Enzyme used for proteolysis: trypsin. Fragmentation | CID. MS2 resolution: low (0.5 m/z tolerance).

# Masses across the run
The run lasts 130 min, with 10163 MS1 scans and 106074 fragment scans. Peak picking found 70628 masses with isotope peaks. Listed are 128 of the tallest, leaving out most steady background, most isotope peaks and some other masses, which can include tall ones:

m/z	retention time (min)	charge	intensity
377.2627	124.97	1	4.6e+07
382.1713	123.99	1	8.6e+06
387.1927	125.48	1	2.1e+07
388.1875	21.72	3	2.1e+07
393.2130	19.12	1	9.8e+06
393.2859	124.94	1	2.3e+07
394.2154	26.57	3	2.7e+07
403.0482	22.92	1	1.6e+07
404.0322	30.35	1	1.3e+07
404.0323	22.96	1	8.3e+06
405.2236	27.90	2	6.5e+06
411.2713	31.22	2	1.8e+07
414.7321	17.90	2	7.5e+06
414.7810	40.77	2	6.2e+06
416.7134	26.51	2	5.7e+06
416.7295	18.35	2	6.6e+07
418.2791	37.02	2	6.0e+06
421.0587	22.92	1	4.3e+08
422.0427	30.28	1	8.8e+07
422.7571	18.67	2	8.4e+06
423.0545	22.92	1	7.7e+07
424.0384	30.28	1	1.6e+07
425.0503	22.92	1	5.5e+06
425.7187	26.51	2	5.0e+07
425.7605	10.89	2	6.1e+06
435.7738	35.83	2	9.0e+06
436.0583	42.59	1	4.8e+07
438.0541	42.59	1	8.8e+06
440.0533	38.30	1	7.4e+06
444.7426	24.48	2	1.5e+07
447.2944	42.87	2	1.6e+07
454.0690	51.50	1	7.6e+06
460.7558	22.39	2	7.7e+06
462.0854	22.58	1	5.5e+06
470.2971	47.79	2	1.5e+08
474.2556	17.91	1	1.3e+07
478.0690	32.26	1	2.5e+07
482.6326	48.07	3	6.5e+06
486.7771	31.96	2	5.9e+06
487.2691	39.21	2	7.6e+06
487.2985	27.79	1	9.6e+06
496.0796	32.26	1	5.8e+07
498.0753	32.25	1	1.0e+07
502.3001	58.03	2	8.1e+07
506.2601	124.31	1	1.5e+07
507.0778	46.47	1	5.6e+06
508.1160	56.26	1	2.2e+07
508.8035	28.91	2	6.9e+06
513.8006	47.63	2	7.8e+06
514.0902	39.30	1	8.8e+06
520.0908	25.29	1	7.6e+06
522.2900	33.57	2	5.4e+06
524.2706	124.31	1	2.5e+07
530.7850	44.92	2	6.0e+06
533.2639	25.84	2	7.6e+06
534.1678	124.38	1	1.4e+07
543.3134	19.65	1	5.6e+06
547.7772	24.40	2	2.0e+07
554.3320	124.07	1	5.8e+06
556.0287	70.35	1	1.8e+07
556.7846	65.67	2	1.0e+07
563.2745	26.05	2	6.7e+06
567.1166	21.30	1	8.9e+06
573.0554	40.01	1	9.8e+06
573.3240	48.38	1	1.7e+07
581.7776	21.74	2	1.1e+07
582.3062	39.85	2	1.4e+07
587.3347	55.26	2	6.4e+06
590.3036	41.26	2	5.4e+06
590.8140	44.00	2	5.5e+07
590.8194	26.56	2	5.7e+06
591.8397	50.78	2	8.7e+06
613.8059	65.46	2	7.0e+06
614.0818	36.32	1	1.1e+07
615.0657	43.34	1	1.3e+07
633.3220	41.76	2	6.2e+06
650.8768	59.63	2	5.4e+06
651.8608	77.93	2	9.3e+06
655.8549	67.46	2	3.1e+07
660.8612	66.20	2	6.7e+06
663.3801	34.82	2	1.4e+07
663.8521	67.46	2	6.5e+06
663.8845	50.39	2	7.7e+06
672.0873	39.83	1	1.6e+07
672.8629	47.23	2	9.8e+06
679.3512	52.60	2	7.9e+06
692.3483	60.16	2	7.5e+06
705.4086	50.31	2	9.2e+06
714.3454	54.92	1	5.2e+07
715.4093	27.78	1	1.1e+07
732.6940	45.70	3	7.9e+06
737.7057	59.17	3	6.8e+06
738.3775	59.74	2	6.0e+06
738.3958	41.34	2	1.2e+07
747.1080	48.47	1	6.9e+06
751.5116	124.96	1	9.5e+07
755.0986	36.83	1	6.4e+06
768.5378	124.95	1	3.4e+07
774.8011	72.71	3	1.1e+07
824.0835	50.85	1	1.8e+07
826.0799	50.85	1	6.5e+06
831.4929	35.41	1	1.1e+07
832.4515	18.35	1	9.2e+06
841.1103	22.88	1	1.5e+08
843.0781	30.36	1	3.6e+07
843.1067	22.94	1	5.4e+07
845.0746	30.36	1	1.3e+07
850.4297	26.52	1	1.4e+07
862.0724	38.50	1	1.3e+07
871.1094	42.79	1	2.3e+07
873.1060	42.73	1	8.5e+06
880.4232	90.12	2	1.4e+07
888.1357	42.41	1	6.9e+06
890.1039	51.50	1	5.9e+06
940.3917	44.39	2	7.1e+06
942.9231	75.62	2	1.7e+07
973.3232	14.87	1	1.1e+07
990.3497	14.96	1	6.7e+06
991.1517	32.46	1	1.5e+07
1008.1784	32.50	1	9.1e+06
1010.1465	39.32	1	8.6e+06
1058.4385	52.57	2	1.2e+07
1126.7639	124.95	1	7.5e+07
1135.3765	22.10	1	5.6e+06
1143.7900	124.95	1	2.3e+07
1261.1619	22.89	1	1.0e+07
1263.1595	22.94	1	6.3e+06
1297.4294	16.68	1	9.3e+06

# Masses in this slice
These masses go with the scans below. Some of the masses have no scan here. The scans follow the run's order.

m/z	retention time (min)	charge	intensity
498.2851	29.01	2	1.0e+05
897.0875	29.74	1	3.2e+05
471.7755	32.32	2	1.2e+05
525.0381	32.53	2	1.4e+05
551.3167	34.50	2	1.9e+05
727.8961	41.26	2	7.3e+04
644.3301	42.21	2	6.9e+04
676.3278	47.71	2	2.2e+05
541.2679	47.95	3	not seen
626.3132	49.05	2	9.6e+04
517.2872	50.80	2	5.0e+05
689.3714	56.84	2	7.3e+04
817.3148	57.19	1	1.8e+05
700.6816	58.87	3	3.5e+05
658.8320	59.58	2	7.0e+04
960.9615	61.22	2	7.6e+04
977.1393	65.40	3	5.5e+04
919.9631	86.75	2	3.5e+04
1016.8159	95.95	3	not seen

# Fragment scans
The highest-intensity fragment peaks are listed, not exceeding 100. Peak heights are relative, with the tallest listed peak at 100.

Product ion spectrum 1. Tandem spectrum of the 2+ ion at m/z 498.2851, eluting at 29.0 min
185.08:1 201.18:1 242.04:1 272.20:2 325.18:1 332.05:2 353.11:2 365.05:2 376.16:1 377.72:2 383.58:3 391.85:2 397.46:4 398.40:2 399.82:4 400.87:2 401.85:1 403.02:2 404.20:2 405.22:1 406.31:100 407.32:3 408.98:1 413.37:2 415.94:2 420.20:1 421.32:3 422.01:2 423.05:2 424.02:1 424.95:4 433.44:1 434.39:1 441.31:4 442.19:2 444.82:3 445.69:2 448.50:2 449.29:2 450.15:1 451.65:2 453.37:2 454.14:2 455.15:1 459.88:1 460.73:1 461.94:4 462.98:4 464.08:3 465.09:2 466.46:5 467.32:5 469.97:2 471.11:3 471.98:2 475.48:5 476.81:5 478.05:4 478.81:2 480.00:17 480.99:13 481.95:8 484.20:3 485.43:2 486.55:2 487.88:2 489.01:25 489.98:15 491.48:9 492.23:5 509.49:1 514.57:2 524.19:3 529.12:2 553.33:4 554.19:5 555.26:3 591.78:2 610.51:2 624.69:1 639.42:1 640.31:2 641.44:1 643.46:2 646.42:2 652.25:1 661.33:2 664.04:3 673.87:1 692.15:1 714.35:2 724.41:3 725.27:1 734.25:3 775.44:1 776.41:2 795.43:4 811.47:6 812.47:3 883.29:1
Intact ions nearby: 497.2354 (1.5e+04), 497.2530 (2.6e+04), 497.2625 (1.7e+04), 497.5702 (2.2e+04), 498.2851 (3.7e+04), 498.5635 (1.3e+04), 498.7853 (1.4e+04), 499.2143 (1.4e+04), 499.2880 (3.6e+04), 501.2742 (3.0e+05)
Proposed peptides:
- IAPANSPLGR | 0.85
Ions assigned: 353.11 b4; 406.31 y8++; 467.32 b5; 489.01 precursor-H2O++; 554.19 b6; 811.47 y8; 812.47 y8 13C

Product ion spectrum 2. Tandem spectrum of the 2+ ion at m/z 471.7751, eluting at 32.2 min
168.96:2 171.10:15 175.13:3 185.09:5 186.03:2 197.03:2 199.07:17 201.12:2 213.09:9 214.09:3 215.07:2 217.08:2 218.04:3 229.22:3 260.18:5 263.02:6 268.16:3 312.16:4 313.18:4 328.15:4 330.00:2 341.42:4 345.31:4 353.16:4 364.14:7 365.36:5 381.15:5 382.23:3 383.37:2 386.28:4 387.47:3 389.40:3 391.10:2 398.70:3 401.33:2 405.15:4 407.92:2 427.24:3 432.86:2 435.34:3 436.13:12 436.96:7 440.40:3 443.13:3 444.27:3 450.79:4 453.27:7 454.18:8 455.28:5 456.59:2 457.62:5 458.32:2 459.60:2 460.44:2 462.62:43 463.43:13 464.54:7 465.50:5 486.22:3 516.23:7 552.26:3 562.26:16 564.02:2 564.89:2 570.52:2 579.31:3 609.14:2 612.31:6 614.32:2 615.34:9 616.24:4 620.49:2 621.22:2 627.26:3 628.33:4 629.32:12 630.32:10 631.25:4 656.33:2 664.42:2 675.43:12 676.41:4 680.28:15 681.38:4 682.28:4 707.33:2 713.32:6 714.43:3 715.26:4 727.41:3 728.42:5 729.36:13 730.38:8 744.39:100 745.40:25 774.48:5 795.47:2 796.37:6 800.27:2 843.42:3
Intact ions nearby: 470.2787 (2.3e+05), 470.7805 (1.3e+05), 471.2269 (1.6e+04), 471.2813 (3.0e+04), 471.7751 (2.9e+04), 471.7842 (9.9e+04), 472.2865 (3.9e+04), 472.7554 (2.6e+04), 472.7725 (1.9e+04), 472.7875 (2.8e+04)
Proposed peptides:
- APVIVVGC[Carbamidomethyl]K | 0.99
Ions assigned: 268.16 b3; 364.14 y3; 381.15 b4; 436.13 y8++; 462.62 precursor-H2O++; 562.26 y5; 579.31 b6; 675.43 y6; 676.41 y6 13C; 774.48 y7; 796.37 b8

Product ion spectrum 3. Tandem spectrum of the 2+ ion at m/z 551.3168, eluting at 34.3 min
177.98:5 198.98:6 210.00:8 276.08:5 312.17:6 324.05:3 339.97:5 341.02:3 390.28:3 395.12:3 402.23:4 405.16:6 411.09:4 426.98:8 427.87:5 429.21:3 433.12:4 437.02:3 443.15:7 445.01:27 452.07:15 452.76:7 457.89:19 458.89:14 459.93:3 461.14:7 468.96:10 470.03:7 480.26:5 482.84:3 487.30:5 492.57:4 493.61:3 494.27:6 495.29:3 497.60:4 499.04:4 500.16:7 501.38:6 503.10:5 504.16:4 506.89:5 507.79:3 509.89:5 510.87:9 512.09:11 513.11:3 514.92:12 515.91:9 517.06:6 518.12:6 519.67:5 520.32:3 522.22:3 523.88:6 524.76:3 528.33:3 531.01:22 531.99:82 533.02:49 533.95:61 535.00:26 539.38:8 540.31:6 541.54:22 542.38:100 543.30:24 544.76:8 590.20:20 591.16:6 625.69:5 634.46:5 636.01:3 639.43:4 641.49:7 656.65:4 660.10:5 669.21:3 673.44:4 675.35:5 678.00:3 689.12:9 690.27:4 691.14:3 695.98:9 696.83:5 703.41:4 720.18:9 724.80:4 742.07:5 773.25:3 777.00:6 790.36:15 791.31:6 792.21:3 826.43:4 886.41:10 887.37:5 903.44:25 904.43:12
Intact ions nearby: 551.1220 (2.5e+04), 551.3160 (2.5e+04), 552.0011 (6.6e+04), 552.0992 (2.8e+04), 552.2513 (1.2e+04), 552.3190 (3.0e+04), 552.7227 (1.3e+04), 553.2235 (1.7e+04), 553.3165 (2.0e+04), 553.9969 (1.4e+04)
Proposed peptides:
- VVITVENATR | 0.99
Ions assigned: 198.98 b2; 276.08 y2; 312.17 b3; 461.14 y4; 494.27 b5-H2O; 542.38 precursor-H2O++; 590.20 y5; 591.16 y5 13C; 790.36 y7; 791.31 y7 13C; 826.43 b8; 886.41 y8-NH3; 887.37 y8-NH3 13C; 903.44 y8; 904.43 y8 13C

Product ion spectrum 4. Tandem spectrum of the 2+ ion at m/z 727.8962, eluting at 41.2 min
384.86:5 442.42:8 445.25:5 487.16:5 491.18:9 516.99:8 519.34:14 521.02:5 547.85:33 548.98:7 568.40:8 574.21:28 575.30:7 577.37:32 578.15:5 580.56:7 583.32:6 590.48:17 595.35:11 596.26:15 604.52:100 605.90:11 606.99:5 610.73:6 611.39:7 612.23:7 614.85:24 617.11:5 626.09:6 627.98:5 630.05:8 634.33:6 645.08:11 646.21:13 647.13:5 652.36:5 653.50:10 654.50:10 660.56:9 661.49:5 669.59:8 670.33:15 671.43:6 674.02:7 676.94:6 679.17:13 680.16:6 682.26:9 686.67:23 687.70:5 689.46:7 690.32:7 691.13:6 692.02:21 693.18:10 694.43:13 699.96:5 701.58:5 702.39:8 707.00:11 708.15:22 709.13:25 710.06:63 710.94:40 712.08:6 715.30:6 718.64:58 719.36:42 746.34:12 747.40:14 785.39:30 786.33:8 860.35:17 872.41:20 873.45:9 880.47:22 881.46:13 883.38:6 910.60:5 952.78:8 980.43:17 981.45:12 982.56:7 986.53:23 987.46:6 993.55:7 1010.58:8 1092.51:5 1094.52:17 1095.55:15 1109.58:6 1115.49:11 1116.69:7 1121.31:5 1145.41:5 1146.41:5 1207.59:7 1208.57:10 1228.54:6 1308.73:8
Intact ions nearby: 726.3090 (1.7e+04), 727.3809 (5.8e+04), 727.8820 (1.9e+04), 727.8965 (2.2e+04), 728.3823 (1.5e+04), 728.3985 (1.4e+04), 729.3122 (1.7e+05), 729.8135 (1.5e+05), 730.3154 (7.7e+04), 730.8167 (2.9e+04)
Proposed peptides:
- LLLENSPNEVQAK | 0.99
Ions assigned: 445.25 y4; 574.21 y5; 575.30 y5 13C; 583.32 b5; 614.85 y11++; 652.36 b6-H2O; 670.33 b6; 718.64 precursor-H2O++; 785.39 y7; 786.33 y7 13C; 872.41 y8; 873.45 y8 13C; 986.53 y9; 987.46 y9 13C; 993.55 b9-NH3; 1010.58 b9; 1092.51 b10-NH3; 1109.58 b10; 1115.49 y10; 1116.69 y10 13C; 1228.54 y11; 1308.73 b12

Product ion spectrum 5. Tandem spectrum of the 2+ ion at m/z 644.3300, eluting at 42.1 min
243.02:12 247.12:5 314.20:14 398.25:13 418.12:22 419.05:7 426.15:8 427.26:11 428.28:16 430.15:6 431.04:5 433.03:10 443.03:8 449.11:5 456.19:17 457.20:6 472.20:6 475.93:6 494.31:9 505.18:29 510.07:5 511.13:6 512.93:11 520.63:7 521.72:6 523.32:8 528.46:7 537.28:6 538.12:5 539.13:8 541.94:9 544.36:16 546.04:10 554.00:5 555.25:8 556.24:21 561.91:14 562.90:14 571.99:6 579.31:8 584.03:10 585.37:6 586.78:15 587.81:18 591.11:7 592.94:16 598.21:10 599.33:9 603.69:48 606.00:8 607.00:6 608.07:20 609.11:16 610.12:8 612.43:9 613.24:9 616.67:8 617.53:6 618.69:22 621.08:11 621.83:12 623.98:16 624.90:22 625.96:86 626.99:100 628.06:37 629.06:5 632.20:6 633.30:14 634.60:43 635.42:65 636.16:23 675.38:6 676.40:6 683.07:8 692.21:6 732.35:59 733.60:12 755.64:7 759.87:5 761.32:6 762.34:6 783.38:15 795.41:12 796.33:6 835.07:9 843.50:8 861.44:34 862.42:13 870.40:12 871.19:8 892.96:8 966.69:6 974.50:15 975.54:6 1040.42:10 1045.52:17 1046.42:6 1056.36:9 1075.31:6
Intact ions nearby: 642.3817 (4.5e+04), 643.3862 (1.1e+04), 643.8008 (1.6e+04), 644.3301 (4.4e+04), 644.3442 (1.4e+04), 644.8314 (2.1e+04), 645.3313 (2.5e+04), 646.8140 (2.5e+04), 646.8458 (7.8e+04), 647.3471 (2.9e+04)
Proposed peptides:
- LEALEGGLSGEGR | 0.99
Ions assigned: 243.02 b2; 314.20 b3; 418.12 y4; 419.05 y4 13C; 427.26 b4; 505.18 y5; 523.32 y11++; 556.24 b5; 587.81 y12++; 613.24 b6; 635.42 precursor-H2O++; 675.38 y7; 732.35 y8; 783.38 b8; 861.44 y9; 862.42 y9 13C; 870.40 b9; 974.50 y10; 975.54 y10 13C; 1045.52 y11; 1046.42 y11 13C

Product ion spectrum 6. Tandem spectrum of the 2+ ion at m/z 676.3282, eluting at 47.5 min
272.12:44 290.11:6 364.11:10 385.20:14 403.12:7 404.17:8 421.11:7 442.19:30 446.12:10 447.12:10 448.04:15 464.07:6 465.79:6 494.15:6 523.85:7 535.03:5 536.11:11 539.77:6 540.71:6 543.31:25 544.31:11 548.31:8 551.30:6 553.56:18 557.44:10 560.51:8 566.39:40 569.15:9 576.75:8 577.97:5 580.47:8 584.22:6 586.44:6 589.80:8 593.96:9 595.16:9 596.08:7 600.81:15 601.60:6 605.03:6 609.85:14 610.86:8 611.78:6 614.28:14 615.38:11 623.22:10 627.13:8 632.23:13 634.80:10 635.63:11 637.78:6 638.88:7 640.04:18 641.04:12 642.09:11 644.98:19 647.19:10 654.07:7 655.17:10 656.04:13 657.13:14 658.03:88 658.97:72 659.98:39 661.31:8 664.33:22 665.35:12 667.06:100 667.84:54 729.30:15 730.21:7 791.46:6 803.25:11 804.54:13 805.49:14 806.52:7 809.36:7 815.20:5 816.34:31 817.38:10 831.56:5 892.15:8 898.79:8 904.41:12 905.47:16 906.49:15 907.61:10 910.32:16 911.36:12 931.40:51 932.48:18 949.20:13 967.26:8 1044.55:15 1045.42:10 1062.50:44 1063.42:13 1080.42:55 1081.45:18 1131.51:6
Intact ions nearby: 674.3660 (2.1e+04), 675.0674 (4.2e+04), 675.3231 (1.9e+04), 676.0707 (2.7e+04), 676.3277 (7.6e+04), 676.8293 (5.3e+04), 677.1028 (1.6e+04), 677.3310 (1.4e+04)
Proposed peptides:
- GYSLDSDATGLPR | 0.99
Ions assigned: 272.12 y2; 290.11 b3-H2O; 385.20 y3; 403.12 b4-H2O; 404.17 b4-NH3; 421.11 b4; 442.19 y4; 536.11 b5; 543.31 y5; 544.31 y5 13C; 566.39 y11++; 614.28 y6; 623.22 b6; 667.06 precursor-H2O++; 729.30 y7; 730.21 y7 13C; 809.36 b8; 816.34 y8; 817.38 y8 13C; 910.32 b9; 931.40 y9; 932.48 y9 13C; 967.26 b10; 1044.55 y10; 1045.42 y10 13C; 1062.50 b11-H2O; 1063.42 b11-H2O 13C; 1080.42 b11; 1081.45 b11 13C; 1131.51 y11

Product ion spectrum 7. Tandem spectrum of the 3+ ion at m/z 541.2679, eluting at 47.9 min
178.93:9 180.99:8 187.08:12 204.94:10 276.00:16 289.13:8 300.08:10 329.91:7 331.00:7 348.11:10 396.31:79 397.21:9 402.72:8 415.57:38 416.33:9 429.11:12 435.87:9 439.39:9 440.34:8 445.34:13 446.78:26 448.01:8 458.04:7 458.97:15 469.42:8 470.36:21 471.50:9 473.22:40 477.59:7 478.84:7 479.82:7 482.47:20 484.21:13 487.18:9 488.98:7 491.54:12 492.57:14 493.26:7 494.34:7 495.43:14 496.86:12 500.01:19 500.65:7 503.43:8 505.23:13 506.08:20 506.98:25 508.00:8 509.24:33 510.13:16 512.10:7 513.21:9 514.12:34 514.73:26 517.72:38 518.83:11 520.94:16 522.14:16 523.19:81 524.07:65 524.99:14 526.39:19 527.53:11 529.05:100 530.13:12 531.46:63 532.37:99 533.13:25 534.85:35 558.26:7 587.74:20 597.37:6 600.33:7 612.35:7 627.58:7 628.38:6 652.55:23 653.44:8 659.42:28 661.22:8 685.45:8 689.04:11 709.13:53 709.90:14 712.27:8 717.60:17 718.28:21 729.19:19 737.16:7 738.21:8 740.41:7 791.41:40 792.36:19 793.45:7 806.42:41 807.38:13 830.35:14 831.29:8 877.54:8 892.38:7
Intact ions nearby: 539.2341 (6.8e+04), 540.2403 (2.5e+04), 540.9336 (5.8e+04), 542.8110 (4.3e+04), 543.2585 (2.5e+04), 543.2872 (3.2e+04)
Proposed peptides:
- GELEASAATPYDLQR via the M+1 peak | 0.99
Ions assigned: 187.08 b2; 329.91 b7++; 396.31 y6++; 446.78 y7++; 482.47 y8++ or b5-H2O; 517.72 y9++; 531.46 y4; 718.28 y13++; 791.41 y6; 792.36 y6 13C

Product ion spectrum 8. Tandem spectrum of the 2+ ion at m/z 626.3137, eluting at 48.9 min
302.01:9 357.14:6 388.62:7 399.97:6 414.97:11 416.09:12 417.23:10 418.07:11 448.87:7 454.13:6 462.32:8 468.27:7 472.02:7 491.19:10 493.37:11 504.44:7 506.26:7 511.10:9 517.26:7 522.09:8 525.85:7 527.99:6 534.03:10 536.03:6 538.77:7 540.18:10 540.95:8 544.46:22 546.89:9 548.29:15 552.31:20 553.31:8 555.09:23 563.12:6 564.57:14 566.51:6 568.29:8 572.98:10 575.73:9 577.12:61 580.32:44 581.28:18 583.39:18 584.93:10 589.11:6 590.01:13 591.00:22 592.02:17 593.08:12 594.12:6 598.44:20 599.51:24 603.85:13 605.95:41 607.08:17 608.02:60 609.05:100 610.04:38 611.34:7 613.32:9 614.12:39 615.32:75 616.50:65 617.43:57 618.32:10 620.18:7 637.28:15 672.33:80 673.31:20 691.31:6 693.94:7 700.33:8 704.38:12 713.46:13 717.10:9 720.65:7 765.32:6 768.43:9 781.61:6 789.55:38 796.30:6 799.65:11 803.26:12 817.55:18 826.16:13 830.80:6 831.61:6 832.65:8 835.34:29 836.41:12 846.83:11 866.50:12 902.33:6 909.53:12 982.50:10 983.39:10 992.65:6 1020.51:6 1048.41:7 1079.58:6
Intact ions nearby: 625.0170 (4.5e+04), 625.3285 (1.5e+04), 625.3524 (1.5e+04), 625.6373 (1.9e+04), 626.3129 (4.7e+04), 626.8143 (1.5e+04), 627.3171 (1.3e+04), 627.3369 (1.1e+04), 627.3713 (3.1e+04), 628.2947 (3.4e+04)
Proposed peptides:
- GVLFYGPPGC[Carbamidomethyl]GK | 0.85
Ions assigned: 548.29 y10++; 552.31 a5; 580.32 b5; 581.28 b5 13C; 615.32 y6; 637.28 b6; 672.33 y7; 673.31 y7 13C; 831.61 b8; 835.34 y8; 836.41 y8 13C; 982.50 y9; 1020.51 a10; 1048.41 b10

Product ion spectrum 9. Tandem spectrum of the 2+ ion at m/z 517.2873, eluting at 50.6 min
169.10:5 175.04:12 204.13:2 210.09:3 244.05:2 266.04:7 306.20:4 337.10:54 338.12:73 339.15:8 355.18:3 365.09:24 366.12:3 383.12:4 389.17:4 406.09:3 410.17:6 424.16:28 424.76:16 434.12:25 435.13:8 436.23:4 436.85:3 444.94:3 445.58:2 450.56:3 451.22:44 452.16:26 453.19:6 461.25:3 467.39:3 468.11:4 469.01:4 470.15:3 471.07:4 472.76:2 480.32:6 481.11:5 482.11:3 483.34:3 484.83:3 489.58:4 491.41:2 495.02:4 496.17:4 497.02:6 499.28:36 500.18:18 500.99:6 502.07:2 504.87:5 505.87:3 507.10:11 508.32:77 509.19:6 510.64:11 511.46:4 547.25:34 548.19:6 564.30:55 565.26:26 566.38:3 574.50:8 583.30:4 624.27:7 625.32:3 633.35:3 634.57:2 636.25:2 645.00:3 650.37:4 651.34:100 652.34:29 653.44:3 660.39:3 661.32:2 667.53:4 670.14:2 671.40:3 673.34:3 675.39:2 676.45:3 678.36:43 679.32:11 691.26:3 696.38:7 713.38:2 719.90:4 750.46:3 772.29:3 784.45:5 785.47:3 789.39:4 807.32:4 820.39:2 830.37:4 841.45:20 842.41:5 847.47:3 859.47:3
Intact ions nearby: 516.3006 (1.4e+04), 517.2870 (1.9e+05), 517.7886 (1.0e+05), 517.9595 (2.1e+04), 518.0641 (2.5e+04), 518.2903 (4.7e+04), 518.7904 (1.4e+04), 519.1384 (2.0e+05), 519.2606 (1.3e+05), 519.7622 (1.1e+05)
Proposed peptides:
- EGPVSLLYR | 0.99
Ions assigned: 169.10 b2-H2O; 175.04 y1; 266.04 b3-H2O; 338.12 y2; 365.09 b4-H2O; 366.12 b4-H2O 13C; 383.12 b4; 424.16 y7++; 434.12 y3-NH3; 435.13 y3-NH3 13C; 451.22 y3; 508.32 precursor-H2O++; 547.25 y4-NH3; 548.19 y4-NH3 13C; 564.30 y4; 583.30 b6; 633.35 y5-H2O; 651.34 y5; 652.34 y5 13C; 678.36 b7-H2O; 679.32 b7-H2O 13C; 696.38 b7; 750.46 y6; 841.45 b8-H2O; 842.41 b8-H2O 13C; 847.47 y7; 859.47 b8

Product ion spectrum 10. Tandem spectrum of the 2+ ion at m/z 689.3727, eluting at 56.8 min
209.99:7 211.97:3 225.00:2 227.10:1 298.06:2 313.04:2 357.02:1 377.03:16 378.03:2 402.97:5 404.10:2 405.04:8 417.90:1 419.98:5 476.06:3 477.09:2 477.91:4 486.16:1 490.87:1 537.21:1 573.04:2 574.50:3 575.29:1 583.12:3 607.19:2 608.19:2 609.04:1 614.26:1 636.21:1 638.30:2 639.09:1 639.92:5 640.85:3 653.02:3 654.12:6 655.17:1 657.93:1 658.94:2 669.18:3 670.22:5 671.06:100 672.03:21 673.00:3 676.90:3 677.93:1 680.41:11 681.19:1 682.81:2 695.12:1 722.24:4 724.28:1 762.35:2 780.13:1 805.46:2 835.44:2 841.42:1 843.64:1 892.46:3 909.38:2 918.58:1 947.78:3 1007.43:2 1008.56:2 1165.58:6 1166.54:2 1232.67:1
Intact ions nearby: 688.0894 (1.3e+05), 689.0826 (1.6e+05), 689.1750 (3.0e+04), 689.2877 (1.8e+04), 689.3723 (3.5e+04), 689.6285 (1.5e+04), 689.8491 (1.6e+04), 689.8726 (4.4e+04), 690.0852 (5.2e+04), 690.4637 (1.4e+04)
Proposed peptides:
- VLGTDGLNAYLNK | 0.90
Ions assigned: 639.92 y12++; 680.41 precursor-H2O++; 722.24 y6; 892.46 y8; 1007.43 y9; 1165.58 y11; 1166.54 y11 13C

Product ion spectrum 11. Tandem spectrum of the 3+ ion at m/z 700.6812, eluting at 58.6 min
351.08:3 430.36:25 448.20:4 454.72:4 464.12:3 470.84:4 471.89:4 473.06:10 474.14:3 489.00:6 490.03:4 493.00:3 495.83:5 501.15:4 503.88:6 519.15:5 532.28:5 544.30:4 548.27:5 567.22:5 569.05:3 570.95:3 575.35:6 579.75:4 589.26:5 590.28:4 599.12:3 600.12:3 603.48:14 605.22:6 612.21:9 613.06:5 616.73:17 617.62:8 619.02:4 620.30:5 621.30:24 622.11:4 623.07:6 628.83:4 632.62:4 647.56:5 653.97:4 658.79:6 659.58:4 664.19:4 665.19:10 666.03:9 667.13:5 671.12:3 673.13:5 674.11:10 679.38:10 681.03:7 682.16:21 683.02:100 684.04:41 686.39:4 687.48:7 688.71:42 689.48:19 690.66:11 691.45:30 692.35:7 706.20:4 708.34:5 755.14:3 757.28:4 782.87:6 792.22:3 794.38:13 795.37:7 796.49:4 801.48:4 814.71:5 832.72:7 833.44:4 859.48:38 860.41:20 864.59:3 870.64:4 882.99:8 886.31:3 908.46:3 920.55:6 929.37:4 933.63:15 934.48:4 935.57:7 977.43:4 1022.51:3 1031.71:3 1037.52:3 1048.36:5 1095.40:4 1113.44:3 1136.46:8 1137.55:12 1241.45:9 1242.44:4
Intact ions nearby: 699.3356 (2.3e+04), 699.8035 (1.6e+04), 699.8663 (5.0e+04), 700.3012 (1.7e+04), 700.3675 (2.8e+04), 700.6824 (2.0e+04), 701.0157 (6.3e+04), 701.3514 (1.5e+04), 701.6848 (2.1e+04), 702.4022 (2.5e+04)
Proposed peptides:
- FSTTVKDEEGM[Oxidation]PAFALVNK | 0.99
Ions assigned: 430.36 y8++; 473.06 y4; 474.14 y4 13C; 544.30 y5; 612.21 b11-H2O++; 621.30 b11++; 691.45 y6; 692.35 y6 13C; 859.48 y8; 860.41 y8 13C; 882.99 y16++; 908.46 b8; 933.63 y17++; 1037.52 b9; 1241.45 b11; 1242.44 b11 13C

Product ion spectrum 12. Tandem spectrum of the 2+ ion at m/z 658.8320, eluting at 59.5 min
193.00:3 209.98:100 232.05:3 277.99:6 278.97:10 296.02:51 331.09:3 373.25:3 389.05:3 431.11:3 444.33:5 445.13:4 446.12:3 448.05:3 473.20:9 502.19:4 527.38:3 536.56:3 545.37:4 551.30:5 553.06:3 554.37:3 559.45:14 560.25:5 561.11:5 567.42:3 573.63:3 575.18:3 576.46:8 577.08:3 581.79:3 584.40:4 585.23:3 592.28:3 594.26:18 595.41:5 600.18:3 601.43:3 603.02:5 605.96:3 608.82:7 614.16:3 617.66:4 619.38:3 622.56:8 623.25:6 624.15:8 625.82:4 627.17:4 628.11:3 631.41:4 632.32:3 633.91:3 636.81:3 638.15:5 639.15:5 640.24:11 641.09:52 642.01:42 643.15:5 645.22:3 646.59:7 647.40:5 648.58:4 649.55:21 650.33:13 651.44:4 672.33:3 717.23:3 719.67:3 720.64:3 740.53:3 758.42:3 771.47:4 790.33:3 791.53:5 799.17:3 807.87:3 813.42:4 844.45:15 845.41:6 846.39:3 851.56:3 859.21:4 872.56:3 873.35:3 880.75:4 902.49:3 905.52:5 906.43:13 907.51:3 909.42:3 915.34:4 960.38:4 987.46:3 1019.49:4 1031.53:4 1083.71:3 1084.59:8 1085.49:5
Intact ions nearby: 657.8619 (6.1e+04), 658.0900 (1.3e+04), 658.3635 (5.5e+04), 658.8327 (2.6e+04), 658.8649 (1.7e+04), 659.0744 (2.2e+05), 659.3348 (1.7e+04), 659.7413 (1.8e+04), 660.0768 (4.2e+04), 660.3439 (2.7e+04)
Proposed peptides:
- VGEEDDIDAILK | 0.70
Ions assigned: 373.25 y3; 444.33 y4; 502.19 a5; 559.45 y5; 560.25 y5 13C; 645.22 b6; 649.55 precursor-H2O++; 672.33 y6; 758.42 b7; 902.49 y8; 1031.53 y9

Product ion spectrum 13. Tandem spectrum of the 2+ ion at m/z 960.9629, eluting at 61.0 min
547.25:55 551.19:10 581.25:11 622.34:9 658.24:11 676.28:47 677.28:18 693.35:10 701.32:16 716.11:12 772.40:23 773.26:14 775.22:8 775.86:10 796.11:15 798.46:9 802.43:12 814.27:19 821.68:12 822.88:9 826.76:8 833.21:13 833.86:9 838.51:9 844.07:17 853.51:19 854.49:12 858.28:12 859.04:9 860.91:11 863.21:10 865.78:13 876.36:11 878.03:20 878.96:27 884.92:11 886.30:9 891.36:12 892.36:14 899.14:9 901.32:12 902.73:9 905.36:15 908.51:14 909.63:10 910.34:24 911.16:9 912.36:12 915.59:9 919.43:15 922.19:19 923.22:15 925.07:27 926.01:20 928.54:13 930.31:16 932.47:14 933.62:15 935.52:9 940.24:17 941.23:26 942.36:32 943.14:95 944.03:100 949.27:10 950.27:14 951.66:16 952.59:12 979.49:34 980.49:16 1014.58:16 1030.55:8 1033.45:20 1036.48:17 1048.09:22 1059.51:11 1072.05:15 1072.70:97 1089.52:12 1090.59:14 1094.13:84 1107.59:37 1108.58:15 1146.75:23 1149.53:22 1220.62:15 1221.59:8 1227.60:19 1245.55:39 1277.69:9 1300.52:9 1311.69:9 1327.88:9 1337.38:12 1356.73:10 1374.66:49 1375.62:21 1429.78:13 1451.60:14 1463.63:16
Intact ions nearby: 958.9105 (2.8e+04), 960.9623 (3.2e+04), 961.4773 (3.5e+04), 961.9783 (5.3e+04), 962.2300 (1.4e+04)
Proposed peptides:
- SQIEDQIQGFVEPSSEK | 0.99
Ions assigned: 547.25 y5; 658.24 y6-H2O; 676.28 y6; 677.28 y6 13C; 701.32 b6; 853.51 y15++; 905.36 y8-NH3; 942.36 b8; 979.49 y9; 980.49 y9 13C; 1089.52 y10-H2O; 1107.59 y10; 1108.58 y10 13C; 1220.62 y11; 1221.59 y11 13C; 1227.60 b11-H2O; 1245.55 b11; 1374.66 b12; 1375.62 b12 13C; 1463.63 y13

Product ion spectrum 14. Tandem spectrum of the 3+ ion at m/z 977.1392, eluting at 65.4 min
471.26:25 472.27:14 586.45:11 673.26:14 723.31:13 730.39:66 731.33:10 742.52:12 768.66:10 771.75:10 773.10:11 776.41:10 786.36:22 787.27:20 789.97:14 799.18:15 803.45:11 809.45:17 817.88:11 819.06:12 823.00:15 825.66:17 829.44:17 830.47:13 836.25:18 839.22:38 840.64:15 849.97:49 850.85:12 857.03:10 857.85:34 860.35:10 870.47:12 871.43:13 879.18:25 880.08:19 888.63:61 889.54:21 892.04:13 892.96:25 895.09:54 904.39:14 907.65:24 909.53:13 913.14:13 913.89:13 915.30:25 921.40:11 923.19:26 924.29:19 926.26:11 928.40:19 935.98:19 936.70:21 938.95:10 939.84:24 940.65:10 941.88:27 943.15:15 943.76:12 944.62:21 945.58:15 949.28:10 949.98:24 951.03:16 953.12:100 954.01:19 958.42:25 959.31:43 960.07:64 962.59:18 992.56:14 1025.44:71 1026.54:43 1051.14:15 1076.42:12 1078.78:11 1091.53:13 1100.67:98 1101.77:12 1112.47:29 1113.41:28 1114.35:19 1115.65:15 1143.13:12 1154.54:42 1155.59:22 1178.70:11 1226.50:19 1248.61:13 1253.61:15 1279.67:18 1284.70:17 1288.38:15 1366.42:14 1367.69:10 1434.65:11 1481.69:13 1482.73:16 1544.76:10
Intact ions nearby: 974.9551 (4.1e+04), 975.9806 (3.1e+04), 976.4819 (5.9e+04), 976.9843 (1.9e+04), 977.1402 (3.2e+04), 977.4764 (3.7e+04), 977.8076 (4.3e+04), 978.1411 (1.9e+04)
Proposed peptides:
- FNQPIFHC[Carbamidomethyl]NNISGFVEPVVPESQNR | 0.90
Ions assigned: 730.39 y6; 731.33 y6 13C; 773.10 y14++; 829.44 y7 or y15++; 839.22 b14++; 888.63 b15++; 928.40 y8; 943.76 y17++ or b16-H2O++; 953.12 b16++; 1025.44 y9; 1026.54 y9 13C; 1051.14 b18++; 1100.67 b19++; 1154.54 y10; 1155.59 y10 13C; 1253.61 y11; 1544.76 y14

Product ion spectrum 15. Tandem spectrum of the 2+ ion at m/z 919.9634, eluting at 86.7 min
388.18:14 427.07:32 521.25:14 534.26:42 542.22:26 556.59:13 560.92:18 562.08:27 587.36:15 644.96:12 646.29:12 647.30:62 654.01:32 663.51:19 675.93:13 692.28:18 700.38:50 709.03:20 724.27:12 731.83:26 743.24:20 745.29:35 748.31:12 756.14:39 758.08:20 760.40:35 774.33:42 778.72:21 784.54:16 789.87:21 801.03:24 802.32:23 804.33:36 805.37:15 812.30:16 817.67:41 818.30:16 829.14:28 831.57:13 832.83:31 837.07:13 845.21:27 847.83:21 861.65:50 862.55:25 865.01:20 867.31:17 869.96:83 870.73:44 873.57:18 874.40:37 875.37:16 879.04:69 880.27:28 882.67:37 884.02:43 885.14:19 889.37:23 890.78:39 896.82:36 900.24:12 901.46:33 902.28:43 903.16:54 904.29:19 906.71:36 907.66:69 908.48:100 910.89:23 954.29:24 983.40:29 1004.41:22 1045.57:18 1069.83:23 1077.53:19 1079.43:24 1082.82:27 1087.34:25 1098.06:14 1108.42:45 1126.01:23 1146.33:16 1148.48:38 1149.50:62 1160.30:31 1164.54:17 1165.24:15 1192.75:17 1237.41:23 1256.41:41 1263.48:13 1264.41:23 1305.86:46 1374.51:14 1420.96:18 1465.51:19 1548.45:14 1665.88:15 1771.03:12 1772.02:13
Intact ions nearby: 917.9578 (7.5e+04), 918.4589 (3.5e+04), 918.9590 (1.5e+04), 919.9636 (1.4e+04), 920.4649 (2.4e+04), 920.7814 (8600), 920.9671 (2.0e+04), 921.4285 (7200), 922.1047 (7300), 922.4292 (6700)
Proposed peptides:
- VFSDEITETGLLDMLR | 0.90
Ions assigned: 534.26 y4; 647.30 y5; 760.40 y6; 774.33 b7-H2O; 817.67 y7; 910.89 precursor-H2O++; 1004.41 b9-H2O; 1079.43 b10; 1148.48 y10; 1192.75 b11

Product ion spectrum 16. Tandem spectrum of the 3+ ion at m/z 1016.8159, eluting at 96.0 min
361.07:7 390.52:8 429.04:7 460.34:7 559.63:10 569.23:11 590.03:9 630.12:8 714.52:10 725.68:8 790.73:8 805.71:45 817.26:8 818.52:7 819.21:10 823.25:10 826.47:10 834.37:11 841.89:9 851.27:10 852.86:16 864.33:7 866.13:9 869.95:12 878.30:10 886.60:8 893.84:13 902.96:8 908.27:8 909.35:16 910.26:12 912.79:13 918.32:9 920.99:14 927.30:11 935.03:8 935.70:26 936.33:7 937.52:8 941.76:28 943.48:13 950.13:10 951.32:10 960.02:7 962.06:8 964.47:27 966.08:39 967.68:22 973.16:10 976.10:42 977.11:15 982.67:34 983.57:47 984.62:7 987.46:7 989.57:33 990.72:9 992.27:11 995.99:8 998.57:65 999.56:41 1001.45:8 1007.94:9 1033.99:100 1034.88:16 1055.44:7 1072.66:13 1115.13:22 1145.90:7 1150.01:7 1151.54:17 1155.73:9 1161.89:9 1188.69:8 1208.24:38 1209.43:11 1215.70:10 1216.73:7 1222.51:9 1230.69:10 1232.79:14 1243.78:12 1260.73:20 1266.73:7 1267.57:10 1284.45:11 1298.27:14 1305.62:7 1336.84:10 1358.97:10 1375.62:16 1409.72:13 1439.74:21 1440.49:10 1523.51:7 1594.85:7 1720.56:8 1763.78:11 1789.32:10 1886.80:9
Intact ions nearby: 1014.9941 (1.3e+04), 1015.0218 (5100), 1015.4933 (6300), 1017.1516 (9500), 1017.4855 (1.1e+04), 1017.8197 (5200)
Proposed peptides:
- DINWPLGWPVGGFPGPQGPYYC[Carbamidomethyl]SIGADK | 0.85
Ions assigned: 805.71 y15++; 936.33 y18++; 964.47 b8-H2O; 982.67 b8; 987.46 b19++; 1033.99 y20++; 1150.01 b21++; 1155.73 y22++; 1230.69 y11; 1260.73 y24++; 1358.97 b25++; 1439.74 b13

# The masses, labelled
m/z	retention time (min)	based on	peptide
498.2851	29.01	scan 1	IAPANSPLGR
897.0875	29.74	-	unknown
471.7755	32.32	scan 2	APVIVVGC[Carbamidomethyl]K
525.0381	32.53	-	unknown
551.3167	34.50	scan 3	VVITVENATR
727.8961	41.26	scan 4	LLLENSPNEVQAK
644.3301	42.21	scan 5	LEALEGGLSGEGR
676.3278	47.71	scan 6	GYSLDSDATGLPR
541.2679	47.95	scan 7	GELEASAATPYDLQR via the M+1 peak
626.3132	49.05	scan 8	GVLFYGPPGC[Carbamidomethyl]GK
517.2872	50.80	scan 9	EGPVSLLYR
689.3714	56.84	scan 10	VLGTDGLNAYLNK
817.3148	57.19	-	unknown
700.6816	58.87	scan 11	FSTTVKDEEGM[Oxidation]PAFALVNK
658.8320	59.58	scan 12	VGEEDDIDAILK (uncertain)
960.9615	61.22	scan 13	SQIEDQIQGFVEPSSEK
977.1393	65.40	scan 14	FNQPIFHC[Carbamidomethyl]NNISGFVEPVVPESQNR
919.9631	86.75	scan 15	VFSDEITETGLLDMLR
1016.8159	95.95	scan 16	DINWPLGWPVGGFPGPQGPYYC[Carbamidomethyl]SIGADK